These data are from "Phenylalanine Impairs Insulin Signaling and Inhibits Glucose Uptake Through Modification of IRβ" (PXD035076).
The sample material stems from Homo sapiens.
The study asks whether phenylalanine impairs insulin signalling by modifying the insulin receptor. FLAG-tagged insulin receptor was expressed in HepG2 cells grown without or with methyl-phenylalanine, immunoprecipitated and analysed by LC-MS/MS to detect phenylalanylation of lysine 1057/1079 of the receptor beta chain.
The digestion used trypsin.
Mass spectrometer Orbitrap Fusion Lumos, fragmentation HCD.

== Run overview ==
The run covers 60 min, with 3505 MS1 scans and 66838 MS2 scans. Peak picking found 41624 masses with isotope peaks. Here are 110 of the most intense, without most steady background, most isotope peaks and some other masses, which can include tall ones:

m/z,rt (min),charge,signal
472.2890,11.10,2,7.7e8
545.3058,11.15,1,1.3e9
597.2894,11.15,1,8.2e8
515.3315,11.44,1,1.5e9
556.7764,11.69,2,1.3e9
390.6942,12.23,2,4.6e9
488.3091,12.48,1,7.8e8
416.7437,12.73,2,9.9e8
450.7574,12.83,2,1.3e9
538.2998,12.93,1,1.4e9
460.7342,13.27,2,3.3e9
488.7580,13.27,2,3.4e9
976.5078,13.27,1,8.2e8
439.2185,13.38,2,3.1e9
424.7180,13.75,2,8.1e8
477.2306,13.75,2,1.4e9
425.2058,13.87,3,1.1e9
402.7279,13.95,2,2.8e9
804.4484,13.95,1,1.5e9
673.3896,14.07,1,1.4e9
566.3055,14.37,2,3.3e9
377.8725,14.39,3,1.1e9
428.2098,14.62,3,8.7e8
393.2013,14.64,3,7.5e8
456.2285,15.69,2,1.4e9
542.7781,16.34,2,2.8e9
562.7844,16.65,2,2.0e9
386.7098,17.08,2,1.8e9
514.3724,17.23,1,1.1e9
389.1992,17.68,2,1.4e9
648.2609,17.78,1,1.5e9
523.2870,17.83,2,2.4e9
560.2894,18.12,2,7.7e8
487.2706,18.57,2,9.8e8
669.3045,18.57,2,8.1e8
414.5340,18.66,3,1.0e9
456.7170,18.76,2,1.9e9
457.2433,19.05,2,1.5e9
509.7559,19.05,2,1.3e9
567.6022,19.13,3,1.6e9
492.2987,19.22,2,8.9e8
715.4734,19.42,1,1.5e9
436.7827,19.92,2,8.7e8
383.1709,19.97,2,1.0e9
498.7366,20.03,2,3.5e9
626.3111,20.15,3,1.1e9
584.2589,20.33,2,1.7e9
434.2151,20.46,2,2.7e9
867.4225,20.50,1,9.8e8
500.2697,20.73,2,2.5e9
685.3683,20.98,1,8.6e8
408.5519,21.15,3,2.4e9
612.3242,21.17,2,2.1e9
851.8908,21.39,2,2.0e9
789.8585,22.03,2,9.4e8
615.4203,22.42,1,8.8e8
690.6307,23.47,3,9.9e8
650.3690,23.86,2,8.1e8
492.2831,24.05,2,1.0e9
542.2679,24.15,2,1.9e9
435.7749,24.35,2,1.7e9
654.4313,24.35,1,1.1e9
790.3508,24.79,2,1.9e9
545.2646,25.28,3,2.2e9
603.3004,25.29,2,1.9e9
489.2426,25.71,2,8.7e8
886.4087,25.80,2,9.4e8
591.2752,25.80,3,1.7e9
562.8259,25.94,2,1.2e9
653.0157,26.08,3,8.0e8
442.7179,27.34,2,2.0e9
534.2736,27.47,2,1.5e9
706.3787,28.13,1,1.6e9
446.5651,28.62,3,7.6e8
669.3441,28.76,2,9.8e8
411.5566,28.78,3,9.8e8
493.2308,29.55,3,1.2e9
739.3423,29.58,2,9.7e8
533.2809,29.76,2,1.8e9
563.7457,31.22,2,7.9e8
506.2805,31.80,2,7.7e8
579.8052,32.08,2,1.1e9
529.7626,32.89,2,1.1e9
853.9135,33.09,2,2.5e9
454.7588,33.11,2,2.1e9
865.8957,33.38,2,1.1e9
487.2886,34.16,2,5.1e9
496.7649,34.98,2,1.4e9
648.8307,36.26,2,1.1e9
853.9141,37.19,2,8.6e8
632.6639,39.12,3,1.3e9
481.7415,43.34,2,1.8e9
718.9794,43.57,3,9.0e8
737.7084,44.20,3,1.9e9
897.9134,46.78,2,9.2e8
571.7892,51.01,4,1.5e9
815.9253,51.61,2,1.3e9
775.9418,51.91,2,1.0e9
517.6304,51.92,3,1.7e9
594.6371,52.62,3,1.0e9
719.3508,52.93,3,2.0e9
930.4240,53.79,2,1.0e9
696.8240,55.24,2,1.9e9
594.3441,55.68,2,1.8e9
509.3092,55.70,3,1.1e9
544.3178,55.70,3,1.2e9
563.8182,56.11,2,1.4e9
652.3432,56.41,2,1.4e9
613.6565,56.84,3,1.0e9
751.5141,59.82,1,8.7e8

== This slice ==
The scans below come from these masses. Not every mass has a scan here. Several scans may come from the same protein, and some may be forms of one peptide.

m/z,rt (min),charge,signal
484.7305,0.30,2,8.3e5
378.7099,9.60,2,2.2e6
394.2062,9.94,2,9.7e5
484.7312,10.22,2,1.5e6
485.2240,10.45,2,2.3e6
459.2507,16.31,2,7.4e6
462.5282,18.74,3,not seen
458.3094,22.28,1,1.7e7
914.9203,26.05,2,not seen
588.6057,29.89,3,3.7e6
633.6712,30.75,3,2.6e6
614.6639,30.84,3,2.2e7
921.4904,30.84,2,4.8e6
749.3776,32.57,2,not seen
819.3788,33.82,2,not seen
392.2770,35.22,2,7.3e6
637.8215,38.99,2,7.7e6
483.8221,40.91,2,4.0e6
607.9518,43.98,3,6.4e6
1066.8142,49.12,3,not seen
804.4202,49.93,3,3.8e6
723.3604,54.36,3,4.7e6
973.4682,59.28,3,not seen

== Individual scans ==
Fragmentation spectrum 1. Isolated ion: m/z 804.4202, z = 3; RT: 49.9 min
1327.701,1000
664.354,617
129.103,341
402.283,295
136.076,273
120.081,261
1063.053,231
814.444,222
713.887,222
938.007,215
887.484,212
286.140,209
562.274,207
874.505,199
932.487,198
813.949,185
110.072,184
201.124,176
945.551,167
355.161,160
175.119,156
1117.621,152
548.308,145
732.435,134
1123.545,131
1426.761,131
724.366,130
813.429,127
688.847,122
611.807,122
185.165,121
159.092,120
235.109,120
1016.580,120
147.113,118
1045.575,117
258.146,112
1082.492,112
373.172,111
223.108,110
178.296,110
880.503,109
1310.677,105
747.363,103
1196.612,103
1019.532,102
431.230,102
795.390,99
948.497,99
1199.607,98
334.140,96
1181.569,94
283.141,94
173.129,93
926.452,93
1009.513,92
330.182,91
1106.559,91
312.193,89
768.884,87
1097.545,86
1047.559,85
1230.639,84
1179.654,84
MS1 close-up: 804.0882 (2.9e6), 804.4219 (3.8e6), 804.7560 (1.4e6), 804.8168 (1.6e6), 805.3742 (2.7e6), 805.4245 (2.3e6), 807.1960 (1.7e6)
Fragment assignments: 147.11 y1 +K, 548.31 y6, 732.44 y8 +AL, 874.51 y10 +AA, 945.55 y11 +A, 1016.58 y12 +A, 1117.62 y13 +T, 1009.51 b9, 1123.55 b10 +N, 562.27 b10^2+, 611.81 b11^2+ +V, 768.88 b15^2+, 129.10 y1-H2O, 688.85 b13-H2O^2+, 724.37 b14-H2O^2+, 795.39 b16-H2O^2+, 110.07 Imm-H
Leading candidate: KVEHEISEGNVATAAAAALASAATK at M+1
Confidence: likely, 70%
Another precursor seems to contribute: DGISYTFSIVPNALGKDDDVRK (3+, m/z 804.08): 286.14 b3, 373.17 b4, 402.28 y3, 747.36 y6, 932.49 y8, 1045.58 y9, 1327.70 y12

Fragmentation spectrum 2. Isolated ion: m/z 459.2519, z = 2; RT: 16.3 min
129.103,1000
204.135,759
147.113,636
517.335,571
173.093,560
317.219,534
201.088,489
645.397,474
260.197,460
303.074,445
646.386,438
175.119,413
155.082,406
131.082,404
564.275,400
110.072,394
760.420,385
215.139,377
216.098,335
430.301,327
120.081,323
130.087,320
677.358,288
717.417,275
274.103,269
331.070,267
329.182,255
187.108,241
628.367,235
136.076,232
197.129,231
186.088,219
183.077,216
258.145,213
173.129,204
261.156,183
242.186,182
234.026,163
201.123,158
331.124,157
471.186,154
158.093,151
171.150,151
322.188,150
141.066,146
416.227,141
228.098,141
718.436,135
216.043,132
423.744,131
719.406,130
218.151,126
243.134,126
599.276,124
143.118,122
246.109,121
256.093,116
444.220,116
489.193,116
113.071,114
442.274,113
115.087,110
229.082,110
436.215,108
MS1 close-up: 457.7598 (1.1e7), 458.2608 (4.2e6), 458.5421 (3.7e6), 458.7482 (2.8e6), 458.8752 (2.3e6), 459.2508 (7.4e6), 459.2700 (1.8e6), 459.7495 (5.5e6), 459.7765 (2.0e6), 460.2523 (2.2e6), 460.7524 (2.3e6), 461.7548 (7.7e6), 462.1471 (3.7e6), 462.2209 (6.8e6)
Fragment assignments: 147.11 y1 +K, 260.20 y2 +I, 430.30 y4 +GI, 517.34 y5 +S, 717.42 y7 +AE, 201.09 b2 +EA, 129.10 y1-H2O, 130.09 y1-NH3, 242.19 y2-H2O, 628.37 y6-H2O, 183.08 b2-H2O, 173.09 a2, 256.09 int(ESG-H2O), 258.15 int(SGI), 274.10 int(ESG)
Leading candidate: EAAESGIIK
Confidence: near certain, 99%

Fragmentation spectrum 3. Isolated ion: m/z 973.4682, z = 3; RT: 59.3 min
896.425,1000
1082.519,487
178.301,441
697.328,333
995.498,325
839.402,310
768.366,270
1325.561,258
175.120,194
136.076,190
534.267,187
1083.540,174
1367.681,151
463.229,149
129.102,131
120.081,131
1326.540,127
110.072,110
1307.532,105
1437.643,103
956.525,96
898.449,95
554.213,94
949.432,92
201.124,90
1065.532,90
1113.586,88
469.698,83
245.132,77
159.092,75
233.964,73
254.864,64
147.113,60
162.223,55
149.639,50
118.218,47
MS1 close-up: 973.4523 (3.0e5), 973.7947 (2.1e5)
Fragment assignments: none
Leading candidate: unknown

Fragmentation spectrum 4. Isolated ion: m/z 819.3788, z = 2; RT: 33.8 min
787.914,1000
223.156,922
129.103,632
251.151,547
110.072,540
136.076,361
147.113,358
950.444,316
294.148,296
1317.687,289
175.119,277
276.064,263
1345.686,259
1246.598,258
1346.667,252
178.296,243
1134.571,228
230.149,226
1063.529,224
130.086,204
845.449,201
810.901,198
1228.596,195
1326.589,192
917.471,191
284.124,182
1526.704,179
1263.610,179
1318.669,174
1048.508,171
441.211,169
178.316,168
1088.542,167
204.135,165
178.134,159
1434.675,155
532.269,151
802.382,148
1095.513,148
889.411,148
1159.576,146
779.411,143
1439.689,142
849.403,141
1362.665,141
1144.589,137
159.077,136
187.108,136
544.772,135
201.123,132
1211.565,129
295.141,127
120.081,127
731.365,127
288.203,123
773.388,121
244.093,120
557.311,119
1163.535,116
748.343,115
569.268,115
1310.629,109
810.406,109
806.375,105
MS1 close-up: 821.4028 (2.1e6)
Fragment assignments: 175.12 y1 +R, 532.27 y4 +DIE, 748.34 y6 +SE, 849.40 y7 +T, 950.44 y8 +T, 1063.53 y9 +L, 1134.57 y10 +A, 1263.61 y11 +E, 1362.67 y12 +V, 276.06 b2 +DC(+57.02), 1246.60 y11-NH3
Leading candidate: DC(+57.02)VEALTTSEDIER
Confidence: very likely, 90%

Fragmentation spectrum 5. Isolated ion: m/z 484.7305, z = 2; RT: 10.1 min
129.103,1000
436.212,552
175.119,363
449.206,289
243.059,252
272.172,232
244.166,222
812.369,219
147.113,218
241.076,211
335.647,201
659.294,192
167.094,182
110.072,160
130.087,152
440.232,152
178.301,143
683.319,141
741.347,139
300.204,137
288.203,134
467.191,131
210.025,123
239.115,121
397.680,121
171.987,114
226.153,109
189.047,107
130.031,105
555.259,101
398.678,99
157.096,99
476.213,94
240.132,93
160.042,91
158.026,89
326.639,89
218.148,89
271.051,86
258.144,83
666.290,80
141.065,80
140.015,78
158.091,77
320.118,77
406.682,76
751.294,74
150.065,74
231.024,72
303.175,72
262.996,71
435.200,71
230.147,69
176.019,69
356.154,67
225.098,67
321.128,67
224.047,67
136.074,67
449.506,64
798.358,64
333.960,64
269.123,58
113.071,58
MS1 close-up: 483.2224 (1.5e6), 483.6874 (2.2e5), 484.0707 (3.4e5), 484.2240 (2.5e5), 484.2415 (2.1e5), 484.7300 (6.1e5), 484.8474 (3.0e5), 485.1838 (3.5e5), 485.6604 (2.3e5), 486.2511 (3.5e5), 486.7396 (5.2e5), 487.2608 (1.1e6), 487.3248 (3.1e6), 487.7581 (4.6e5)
Fragment assignments: 175.12 y1 +R, 303.18 y2 +Q, 440.23 y3 +H, 555.26 y4 +N(+0.98), 683.32 y5 +Q, 812.37 y6 +E, 406.68 y6^2+, 157.10 b2 +GV, 666.29 b6, 397.68 b7^2+ +Q, 158.09 y1-NH3, 129.10 a2, 258.14 a3, 476.21 prec-NH3^2+, 110.07 Imm-H
Leading candidate: GVEQN(+0.98)HQR
Confidence: very likely, 95%

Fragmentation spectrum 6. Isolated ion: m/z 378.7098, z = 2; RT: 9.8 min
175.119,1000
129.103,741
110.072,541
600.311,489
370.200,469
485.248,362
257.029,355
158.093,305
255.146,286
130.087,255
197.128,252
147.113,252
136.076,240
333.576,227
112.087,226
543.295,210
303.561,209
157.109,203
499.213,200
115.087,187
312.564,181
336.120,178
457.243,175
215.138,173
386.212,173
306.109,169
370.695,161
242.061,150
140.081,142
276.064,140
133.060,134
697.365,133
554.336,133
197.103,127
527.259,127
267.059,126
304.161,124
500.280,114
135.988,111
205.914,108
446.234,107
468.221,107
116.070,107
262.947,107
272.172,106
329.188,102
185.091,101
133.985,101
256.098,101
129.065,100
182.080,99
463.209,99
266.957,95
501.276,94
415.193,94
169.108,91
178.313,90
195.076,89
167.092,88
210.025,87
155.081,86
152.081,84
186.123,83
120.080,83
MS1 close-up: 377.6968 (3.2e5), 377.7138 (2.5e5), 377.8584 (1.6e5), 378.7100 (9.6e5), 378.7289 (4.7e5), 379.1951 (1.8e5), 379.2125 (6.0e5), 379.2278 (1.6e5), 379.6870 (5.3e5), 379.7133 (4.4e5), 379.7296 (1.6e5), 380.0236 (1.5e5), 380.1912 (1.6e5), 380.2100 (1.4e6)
Fragment assignments: 175.12 y1 +R, 272.17 y2 +P, 446.23 y4 +SS, 543.30 y5 +P, 600.31 y6 +G, 485.25 b5, 157.11 y1-H2O, 158.09 y1-NH3, 255.15 y2-NH3, 197.10 b2-NH3, 468.22 b5-NH3, 370.20 prec-NH3^2+, 112.09 Imm-R-NH3
Leading candidate: RGPSSPR
Confidence: near certain, 99%

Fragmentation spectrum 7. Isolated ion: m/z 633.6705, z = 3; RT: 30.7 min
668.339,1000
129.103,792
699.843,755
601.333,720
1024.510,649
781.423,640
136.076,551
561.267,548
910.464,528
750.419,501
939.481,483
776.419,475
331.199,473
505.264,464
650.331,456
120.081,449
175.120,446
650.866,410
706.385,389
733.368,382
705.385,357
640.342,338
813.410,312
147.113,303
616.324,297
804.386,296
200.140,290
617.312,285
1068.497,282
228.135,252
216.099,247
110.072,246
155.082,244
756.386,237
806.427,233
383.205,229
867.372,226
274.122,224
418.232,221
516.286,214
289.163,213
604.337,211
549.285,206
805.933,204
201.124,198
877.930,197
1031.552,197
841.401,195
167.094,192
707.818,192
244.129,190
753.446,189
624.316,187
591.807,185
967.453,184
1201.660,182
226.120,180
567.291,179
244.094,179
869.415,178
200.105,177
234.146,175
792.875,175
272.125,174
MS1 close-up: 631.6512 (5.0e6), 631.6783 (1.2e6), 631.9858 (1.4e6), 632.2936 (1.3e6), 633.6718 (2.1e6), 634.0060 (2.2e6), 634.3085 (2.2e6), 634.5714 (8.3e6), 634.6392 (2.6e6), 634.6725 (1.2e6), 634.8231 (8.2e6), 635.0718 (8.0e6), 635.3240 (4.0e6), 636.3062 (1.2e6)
Fragment assignments: 175.12 y1 +R, 289.16 y3 +GG, 1031.55 y9, 516.29 y9^2+, 1201.66 y11 +GL, 601.33 y11^2+, 650.87 y12^2+ +V, 750.42 y14^2+ +AQ, 272.13 b3 +GDV, 805.93 b15^2+, 706.39 y13-NH3^2+, 244.13 a3, 110.07 Imm-H
Leading candidate: GDVQAQVGLGQLH(+57.02)LHGGR
Confidence: long shot, 20%
Runners-up: GDVQAQVGLGQLHLH(+57.02)GGR, long shot, 20%
Localization is not certain.

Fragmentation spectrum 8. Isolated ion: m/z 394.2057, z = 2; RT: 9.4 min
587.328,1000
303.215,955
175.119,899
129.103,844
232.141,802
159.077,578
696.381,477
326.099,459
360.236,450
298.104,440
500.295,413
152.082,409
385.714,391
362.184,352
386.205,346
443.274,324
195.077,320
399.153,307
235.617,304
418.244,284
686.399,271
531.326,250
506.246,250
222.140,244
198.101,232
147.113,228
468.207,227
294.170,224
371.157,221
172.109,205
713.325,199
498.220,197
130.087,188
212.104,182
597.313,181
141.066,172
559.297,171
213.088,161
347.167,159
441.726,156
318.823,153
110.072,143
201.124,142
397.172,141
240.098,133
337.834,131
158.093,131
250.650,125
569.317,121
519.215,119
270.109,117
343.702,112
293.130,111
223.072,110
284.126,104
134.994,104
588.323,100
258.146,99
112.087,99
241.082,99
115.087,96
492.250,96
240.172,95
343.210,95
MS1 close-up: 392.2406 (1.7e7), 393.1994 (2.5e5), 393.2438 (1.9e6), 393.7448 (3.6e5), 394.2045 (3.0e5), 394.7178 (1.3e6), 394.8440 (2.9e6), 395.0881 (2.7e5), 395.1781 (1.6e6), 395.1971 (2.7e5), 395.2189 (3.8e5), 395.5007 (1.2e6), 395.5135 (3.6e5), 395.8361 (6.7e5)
Fragment assignments: none
Leading candidate: not identified

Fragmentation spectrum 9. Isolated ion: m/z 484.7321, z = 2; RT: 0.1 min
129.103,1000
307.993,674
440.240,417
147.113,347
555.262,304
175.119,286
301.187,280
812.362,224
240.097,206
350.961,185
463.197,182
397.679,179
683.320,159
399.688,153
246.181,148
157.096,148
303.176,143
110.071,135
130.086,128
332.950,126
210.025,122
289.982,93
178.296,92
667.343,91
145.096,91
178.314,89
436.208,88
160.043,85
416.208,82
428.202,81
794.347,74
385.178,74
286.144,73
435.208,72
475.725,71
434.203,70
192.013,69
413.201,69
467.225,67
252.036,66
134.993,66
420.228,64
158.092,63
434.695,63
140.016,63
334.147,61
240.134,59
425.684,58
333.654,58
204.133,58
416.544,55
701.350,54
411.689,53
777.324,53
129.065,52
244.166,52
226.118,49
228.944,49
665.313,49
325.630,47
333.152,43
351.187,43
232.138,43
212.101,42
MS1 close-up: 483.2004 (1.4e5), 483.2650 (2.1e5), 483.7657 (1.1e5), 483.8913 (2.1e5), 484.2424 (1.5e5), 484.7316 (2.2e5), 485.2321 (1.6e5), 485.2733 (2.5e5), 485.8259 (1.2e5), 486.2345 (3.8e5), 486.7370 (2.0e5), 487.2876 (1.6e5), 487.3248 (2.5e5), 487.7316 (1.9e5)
The same precursor as scan 5, but 10 min earlier. Recurring here: scan 5's b2, b7^2+, y1, y2, y3, y4, y5 and y6.
Fragment assignments: 175.12 y1 +R, 303.18 y2 +Q, 440.24 y3 +H, 555.26 y4 +N(+0.98), 683.32 y5 +Q, 812.36 y6 +E, 157.10 b2 +GV, 286.14 b3 +E, 794.35 b7, 397.68 b7^2+, 158.09 y1-NH3, 333.65 y5-NH3^2+, 777.32 b7-NH3, 129.10 a2, 475.73 prec-H2O^2+, 110.07 Imm-H
Leading candidate: GVEQN(+0.98)HQR
Confidence: near certain, 98%

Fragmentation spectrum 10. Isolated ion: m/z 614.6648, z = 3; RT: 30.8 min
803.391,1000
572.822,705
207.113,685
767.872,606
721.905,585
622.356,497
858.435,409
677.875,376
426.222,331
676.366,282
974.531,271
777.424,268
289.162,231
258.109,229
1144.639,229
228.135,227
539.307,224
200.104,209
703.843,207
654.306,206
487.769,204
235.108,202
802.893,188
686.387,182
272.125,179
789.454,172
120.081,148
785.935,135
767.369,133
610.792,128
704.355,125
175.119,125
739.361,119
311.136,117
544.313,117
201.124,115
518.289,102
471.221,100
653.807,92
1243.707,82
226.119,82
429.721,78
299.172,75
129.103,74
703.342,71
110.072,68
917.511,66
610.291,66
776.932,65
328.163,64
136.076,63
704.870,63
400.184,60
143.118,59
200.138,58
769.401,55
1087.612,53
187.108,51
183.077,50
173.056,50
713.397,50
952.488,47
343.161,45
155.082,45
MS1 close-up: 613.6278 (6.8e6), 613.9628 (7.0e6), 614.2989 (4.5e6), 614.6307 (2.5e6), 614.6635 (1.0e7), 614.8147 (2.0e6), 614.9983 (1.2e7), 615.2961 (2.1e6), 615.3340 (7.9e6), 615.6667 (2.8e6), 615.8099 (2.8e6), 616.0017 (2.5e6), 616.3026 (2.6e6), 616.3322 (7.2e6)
Fragment assignments: 175.12 y1 +R, 289.16 y3 +GG, 426.22 y4 +H, 539.31 y5 +L, 676.37 y6 +H, 789.45 y7 +L, 917.51 y8 +Q, 974.53 y9 +G, 487.77 y9^2+, 1087.61 y10 +L, 544.31 y10^2+, 1144.64 y11 +G, 572.82 y11^2+, 1243.71 y12 +V, 622.36 y12^2+, 686.39 y13^2+ +Q, 721.91 y14^2+ +A, 785.94 y15^2+ +Q, 173.06 b2 +GD, 272.13 b3 +V, 400.18 b4 +Q, 471.22 b5 +A, 677.88 y13-NH3^2+, 713.40 y14-NH3^2+, 200.10 int(QA), 200.14 int(VQ-CO), 228.14 int(VQ), 299.17 int(VQA), 328.16 int(QAQ), 343.16 int(DVQ), 110.07 Imm-H
Leading candidate: GDVQAQVGLGQLHLHGGR
Confidence: near certain, 99%

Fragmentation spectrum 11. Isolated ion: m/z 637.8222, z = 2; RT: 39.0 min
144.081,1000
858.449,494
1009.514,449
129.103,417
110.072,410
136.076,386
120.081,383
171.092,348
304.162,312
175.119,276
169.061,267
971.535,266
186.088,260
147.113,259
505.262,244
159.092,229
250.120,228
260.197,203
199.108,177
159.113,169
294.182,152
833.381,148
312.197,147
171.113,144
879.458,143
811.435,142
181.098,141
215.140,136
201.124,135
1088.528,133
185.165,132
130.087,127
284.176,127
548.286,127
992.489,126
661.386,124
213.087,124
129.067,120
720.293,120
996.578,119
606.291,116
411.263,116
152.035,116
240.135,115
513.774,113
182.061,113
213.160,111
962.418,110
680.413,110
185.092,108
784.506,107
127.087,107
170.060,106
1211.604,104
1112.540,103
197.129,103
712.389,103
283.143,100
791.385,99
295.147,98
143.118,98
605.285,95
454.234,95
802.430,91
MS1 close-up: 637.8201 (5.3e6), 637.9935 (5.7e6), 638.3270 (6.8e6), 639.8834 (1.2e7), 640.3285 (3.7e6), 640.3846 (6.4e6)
Fragment assignments: none
Leading candidate: none found

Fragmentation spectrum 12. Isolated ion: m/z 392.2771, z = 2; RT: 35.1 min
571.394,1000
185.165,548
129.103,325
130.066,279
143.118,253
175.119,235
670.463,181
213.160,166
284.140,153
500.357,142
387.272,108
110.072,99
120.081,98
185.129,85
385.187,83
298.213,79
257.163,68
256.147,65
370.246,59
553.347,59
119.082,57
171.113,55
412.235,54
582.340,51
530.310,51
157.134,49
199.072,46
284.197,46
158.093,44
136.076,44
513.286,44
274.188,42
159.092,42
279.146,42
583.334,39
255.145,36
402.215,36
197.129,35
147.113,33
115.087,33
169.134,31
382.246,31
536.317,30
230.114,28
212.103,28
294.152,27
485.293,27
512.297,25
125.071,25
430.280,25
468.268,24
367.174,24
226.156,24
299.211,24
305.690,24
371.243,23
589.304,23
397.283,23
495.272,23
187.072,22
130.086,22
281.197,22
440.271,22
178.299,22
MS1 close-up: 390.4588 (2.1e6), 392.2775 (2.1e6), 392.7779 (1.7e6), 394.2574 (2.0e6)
Fragment assignments: 175.12 y1 +R, 274.19 y2 +V, 387.27 y3 +L, 500.36 y4 +L, 571.39 y5 +A, 670.46 y6 +V, 213.16 b2 +LV, 284.20 b3 +A, 397.28 b4 +L, 158.09 y1-NH3, 257.16 y2-NH3, 370.25 y3-NH3, 185.17 a2, 143.12 int(VA-CO), 157.13 int(AL-CO), 171.11 int(VA), 185.13 int(AL), 298.21 int(ALL)
Leading candidate: LVALLVR
Confidence: near certain, 99%

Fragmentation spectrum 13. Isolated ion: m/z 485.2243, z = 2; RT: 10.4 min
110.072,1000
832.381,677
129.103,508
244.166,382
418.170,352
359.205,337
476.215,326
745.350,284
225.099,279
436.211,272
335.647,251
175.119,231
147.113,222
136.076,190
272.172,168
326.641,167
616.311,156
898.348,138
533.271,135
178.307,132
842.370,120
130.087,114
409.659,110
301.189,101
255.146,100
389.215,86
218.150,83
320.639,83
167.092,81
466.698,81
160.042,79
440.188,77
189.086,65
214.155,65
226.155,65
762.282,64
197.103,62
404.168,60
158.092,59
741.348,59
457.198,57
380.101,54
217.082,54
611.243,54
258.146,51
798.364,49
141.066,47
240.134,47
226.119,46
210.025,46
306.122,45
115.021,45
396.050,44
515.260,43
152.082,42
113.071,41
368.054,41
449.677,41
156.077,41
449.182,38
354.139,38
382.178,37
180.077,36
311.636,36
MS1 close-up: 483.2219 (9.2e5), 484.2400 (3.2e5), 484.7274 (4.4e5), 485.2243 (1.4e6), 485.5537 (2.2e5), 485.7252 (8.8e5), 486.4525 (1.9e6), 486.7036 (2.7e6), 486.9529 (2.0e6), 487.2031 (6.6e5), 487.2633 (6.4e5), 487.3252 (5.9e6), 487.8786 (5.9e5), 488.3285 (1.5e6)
Fragment assignments: 175.12 y1 +R, 272.17 y2 +P, 359.21 y3 +S, 616.31 y6 +AAD, 745.35 y7 +E, 832.38 y8 +S, 225.10 b2 +HS, 354.14 b3 +E, 611.24 b6 +AAD, 306.12 b6^2+, 158.09 y1-NH3, 255.15 y2-NH3, 197.10 a2, 476.22 prec-H2O^2+, 189.09 int(SE-CO), 217.08 int(SE), 110.07 Imm-H
Leading candidate: HSEAADSPR
Confidence: near certain, 99%

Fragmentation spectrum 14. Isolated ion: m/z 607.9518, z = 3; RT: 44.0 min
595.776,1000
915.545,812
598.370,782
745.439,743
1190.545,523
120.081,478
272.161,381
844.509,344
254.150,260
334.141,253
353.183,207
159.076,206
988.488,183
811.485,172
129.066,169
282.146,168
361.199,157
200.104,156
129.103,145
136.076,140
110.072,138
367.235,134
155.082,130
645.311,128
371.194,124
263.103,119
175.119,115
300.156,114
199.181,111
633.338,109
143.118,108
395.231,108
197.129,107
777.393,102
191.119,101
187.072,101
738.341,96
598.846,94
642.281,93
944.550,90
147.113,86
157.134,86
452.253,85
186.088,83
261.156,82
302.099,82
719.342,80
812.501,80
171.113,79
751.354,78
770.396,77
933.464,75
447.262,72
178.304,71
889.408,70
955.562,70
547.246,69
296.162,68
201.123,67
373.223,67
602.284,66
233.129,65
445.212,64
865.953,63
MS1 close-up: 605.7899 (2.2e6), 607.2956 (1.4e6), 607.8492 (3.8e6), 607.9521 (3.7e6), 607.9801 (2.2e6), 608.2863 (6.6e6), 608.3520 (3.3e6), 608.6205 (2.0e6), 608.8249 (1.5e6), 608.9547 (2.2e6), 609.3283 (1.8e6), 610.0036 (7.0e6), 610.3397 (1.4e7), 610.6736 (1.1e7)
Fragment assignments: 147.11 y1 +K, 261.16 y3 +GG, 447.26 y5 +SV, 633.34 y6 +W, 770.40 y7 +H, 933.46 y8 +Y, 547.25 y9^2+ +C(+57.02), 1190.55 y10 +P, 595.78 y10^2+, 645.31 y11^2+ +V, 738.34 y13^2+ +DA, 129.07 b2 +AG, 200.10 b3 +A, 129.10 y1-H2O, 334.14 int(AFD), 110.07 Imm-H, 120.08 Imm-F, 136.08 Imm-Y
Leading candidate: AGAFDAVPC(+57.02)YHWSVGGK
Confidence: near certain, 99%

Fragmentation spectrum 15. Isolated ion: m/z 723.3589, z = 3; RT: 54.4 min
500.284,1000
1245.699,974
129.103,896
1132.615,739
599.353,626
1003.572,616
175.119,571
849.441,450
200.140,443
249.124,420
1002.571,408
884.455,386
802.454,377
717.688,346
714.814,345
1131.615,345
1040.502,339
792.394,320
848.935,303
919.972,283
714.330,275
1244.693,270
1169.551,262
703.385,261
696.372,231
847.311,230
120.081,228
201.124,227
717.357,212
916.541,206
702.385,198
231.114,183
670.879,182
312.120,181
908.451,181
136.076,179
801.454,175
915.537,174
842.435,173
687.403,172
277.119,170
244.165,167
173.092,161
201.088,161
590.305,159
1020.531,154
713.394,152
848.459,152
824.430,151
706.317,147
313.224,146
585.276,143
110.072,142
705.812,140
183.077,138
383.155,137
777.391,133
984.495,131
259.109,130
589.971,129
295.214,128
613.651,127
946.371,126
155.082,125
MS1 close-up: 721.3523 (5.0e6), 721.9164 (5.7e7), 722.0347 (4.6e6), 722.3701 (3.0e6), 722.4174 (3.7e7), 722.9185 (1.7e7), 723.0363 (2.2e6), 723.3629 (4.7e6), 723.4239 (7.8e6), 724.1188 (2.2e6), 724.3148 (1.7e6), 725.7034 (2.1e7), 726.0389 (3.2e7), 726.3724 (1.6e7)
Fragment assignments: 175.12 y1 +R, 670.88 y10^2+, 792.39 y11^2+ +Y(+79.97), 848.94 y12^2+ +I, 884.46 y13^2+ +A, 919.97 y14^2+ +A, 613.65 y14^3+, 984.50 y15^2+ +E, 201.09 b2 +EA, 183.08 b2-H2O, 312.12 b3-H2O, 383.16 b4-H2O, 173.09 a2, 717.36 prec-H2O^3+, 717.69 prec-NH3^3+, 110.07 Imm-H, 120.08 Imm-F, 136.08 Imm-Y, 849.44 y12^2+ isotope
Leading candidate: EAEAAIY(+79.97)HLQLFEELRR
Confidence: near certain, 99%

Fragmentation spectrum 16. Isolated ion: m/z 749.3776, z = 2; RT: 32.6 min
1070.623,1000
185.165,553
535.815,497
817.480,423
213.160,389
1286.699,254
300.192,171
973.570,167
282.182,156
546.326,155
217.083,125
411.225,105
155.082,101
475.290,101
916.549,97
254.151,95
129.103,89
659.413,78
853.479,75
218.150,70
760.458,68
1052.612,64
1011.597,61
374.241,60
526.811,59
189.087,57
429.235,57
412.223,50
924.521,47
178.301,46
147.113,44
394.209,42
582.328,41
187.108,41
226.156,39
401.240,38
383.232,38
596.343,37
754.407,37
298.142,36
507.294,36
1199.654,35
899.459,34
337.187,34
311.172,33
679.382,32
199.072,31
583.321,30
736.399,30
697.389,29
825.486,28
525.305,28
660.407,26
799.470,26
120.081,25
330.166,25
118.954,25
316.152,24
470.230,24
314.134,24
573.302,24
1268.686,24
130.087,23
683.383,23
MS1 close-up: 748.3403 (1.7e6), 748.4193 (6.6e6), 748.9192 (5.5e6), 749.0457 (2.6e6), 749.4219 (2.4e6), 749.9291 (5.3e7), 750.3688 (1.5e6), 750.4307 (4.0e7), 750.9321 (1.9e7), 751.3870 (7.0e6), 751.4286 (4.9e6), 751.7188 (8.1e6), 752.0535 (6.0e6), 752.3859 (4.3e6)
Fragment assignments: none
Leading candidate: none found
Seems to contain ions of: LVSEPGVGTIATGVAK (2+, m/z 749.93): 147.11 y1, 213.16 b2, 218.15 y2, 300.19 b3, 374.24 y4, 429.24 b4, 475.29 y5, 546.33 y6, 659.41 y7, 760.46 y8, 817.48 y9, 916.55 y10, 973.57 y11, 1070.62 y12, 1286.70 y14

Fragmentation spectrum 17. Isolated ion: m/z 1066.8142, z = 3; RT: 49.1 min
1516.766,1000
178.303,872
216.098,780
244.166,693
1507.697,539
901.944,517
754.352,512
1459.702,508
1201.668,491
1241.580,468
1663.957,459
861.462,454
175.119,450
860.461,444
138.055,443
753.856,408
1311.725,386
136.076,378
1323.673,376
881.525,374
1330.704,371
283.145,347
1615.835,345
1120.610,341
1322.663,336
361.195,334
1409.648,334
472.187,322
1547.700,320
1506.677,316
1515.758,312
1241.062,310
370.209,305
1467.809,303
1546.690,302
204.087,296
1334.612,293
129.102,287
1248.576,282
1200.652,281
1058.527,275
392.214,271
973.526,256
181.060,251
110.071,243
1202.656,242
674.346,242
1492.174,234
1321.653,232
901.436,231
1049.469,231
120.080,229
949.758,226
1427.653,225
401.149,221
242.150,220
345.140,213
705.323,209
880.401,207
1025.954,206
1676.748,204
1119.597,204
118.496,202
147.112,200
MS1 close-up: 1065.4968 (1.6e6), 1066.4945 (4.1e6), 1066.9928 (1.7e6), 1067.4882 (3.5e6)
Fragment assignments: 147.11 y1 +K, 244.17 y2 +P, 1248.58 y10, 1547.70 y13 +SPN(+0.98), 1676.75 y14 +E, 1241.58 y21^2+, 1334.61 y23^2+ +SV, 1427.65 y25^2+ +GE, 1492.17 y26^2+ +E, 216.10 b2 +SQ, 345.14 b3 +E, 129.10 y1-H2O, 120.08 Imm-F, 136.08 Imm-Y
Leading candidate: SQEGESVTEDISFLESPN(+0.98)PENKDYEEPK
Confidence: likely, 75%

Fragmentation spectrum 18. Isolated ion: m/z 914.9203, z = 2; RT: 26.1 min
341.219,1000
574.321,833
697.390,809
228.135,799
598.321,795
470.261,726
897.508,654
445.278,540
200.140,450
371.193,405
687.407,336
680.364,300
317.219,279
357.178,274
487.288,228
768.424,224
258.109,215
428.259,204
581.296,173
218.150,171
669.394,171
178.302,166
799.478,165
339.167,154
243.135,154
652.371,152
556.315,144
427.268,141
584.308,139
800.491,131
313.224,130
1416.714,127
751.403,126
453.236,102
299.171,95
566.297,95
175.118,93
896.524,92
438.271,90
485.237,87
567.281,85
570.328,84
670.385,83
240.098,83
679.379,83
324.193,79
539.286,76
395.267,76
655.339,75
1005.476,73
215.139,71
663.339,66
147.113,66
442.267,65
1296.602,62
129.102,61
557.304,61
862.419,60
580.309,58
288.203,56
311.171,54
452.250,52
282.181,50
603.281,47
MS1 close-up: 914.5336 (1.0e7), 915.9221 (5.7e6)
Fragment assignments: none
Leading candidate: unknown

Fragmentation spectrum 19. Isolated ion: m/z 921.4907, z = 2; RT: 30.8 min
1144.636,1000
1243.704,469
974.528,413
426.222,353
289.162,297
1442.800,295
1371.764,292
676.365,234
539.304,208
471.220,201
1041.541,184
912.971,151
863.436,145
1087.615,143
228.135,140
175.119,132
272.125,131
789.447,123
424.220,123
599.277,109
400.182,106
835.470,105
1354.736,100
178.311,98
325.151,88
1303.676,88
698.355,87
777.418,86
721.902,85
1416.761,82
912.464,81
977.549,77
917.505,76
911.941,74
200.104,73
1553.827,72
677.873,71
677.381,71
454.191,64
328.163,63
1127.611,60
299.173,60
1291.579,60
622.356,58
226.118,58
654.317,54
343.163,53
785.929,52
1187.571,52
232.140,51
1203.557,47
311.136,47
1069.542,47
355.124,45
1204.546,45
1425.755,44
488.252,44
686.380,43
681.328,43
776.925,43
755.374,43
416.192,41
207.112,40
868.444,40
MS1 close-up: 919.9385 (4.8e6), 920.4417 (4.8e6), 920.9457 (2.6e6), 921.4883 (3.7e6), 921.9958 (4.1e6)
Same neutral mass as scan 10, at another charge and at about the same time. The peaks in common include scan 10's y9, y10, y11, y12, y12^2+, y13^2+, y14^2+ and y15^2+.
Fragment assignments: 175.12 y1 +R, 232.14 y2 +G, 289.16 y3 +G, 426.22 y4 +H, 539.30 y5 +L, 676.37 y6 +H, 789.45 y7 +L, 917.51 y8 +Q, 974.53 y9 +G, 1087.62 y10 +L, 1144.64 y11 +G, 1243.70 y12 +V, 622.36 y12^2+, 1371.76 y13 +Q, 686.38 y13^2+, 1442.80 y14 +A, 721.90 y14^2+, 785.93 y15^2+ +Q, 835.47 y16^2+ +V, 272.13 b3 +GDV, 400.18 b4 +Q, 471.22 b5 +A, 599.28 b6 +Q, 698.36 b7 +V, 755.37 b8 +G, 868.44 b9 +L, 1303.68 b13, 1416.76 b14 +L, 1553.83 b15 +H, 777.42 b15^2+, 1127.61 y11-NH3, 1354.74 y13-NH3, 677.87 y13-NH3^2+, 454.19 b5-NH3, 681.33 b7-NH3, 912.97 prec-NH3^2+, 200.10 int(QA), 228.14 int(VQ), 299.17 int(VQA), 328.16 int(QAQ), 343.16 int(DVQ)
Leading candidate: GDVQAQVGLGQLHLHGGR
Confidence: near certain, 99%

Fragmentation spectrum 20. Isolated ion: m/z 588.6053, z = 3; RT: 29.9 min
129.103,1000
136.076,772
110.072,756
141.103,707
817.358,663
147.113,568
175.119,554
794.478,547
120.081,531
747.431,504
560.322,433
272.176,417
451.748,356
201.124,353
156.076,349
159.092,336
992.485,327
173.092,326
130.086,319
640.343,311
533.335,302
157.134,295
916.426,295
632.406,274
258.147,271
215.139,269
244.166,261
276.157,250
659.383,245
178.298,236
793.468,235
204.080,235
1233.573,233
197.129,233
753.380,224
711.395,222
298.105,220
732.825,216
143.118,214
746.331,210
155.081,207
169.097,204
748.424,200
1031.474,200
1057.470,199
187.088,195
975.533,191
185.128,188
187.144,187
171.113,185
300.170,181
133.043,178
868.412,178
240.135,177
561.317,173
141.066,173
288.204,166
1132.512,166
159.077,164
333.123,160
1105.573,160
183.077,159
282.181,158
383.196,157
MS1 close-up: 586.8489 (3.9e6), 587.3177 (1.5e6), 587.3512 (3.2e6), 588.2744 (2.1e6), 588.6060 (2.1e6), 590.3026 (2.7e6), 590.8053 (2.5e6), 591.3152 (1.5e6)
Fragment assignments: 147.11 y1 +K, 276.16 y2 +E, 753.38 y6, 868.41 y7 +D, 1031.47 y8 +Y, 1132.51 y9 +T, 1233.57 y10 +T, 732.83 y12^2+ +C(+57.02)A, 300.17 b2 +LW, 129.10 y1-H2O, 130.09 y1-NH3, 258.15 y2-H2O, 187.09 y3-H2O^2+, 817.36 y13-NH3^2+, 272.18 a2, 333.12 int(C(+57.02)AT), 133.04 Imm-C(cam), 136.08 Imm-Y, 159.09 Imm-W
Leading candidate: LWC(+57.02)ATTYDYKADEK
Confidence: near certain, 99%

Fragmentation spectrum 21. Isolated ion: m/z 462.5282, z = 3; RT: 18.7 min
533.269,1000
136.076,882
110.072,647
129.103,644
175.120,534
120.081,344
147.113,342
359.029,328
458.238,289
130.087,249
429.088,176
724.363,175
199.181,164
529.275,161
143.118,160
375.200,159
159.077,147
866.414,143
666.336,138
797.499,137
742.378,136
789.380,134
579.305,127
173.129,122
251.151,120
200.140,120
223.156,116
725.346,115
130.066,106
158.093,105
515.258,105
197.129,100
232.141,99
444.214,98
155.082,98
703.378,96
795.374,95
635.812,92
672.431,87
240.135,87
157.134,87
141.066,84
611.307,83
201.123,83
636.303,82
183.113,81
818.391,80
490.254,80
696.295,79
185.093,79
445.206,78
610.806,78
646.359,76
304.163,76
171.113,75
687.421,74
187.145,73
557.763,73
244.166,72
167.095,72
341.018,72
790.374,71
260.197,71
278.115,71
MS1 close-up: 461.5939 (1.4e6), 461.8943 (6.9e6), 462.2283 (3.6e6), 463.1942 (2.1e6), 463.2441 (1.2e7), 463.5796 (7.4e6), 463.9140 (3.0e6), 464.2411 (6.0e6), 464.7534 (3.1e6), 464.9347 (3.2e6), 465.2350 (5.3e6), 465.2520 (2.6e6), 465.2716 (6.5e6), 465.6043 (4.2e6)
Fragment assignments: none
Leading candidate: no peptide assigned

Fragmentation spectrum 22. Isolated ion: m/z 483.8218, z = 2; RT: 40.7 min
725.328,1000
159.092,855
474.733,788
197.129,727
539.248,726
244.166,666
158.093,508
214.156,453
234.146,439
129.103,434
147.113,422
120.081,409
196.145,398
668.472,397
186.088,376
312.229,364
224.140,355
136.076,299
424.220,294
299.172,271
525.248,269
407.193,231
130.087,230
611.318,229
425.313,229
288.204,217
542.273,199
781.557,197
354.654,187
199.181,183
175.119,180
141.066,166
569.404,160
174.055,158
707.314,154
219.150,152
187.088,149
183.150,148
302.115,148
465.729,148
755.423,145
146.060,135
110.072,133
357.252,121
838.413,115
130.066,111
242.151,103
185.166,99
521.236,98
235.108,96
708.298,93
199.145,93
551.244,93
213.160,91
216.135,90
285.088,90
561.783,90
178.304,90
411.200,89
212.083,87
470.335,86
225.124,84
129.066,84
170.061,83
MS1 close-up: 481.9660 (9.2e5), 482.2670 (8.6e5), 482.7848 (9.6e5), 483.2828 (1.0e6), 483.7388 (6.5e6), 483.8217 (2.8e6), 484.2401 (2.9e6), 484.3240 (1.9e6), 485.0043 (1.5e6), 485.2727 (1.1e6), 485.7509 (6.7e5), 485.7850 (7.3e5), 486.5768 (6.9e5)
Fragment assignments: 147.11 y1 +K, 244.17 y2 +P, 357.25 y3 +I, 470.34 y4 +L, 569.40 y5 +V, 668.47 y6 +V, 781.56 y7 +I, 186.09 b2 +NA, 299.17 b3 +I, 129.10 y1-H2O, 130.09 y1-NH3, 158.09 a2, 312.23 int(IVV), 425.31 int(IVVL)
Leading candidate: NAIVVLIPK
Confidence: near certain, 99%

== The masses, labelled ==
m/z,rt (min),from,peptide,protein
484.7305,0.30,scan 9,GVEQN(+0.98)HQR,SEL1L
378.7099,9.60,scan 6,RGPSSPR,RBM10
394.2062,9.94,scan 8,no label,-
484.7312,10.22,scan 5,GVEQN(+0.98)HQR,SEL1L
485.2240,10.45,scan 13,HSEAADSPR,TTF2
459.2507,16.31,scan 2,EAAESGIIK,MON2
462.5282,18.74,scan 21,no label,-
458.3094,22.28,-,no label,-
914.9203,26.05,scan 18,no label,-
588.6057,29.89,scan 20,LWC(+57.02)ATTYDYKADEK,SEL1L
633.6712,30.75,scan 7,GDVQAQVGLGQLH(+57.02)LHGGR (only a guess),"SEL1L, if the peptide is right"
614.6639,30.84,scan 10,GDVQAQVGLGQLHLHGGR,SEL1L
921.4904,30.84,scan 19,GDVQAQVGLGQLHLHGGR,SEL1L
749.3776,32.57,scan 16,no label,-
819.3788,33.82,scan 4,DC(+57.02)VEALTTSEDIER,TELO2
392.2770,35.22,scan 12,LVALLVR,-
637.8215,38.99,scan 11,no label,-
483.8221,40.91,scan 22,NAIVVLIPK,DIS3
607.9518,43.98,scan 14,AGAFDAVPC(+57.02)YHWSVGGK,MTHFD1L
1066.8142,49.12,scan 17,SQEGESVTEDISFLESPN(+0.98)PENKDYEEPK (uncertain),"SEL1L, if the peptide is right"
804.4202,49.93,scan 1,KVEHEISEGNVATAAAAALASAATK at M+1 (uncertain),"SMARCC1, if the peptide is right"
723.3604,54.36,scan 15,EAEAAIY(+79.97)HLQLFEELRR,PKM
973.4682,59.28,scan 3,no label,-

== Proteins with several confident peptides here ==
- Scans 5, 9, 10, 19 and 20: 3 peptides of Protein sel-1 homolog 1 (SEL1L, Q9UBV2). These scans cover residues 151-164 and 371-396 of its 794 residues. Scans 7 and 17 may belong here too.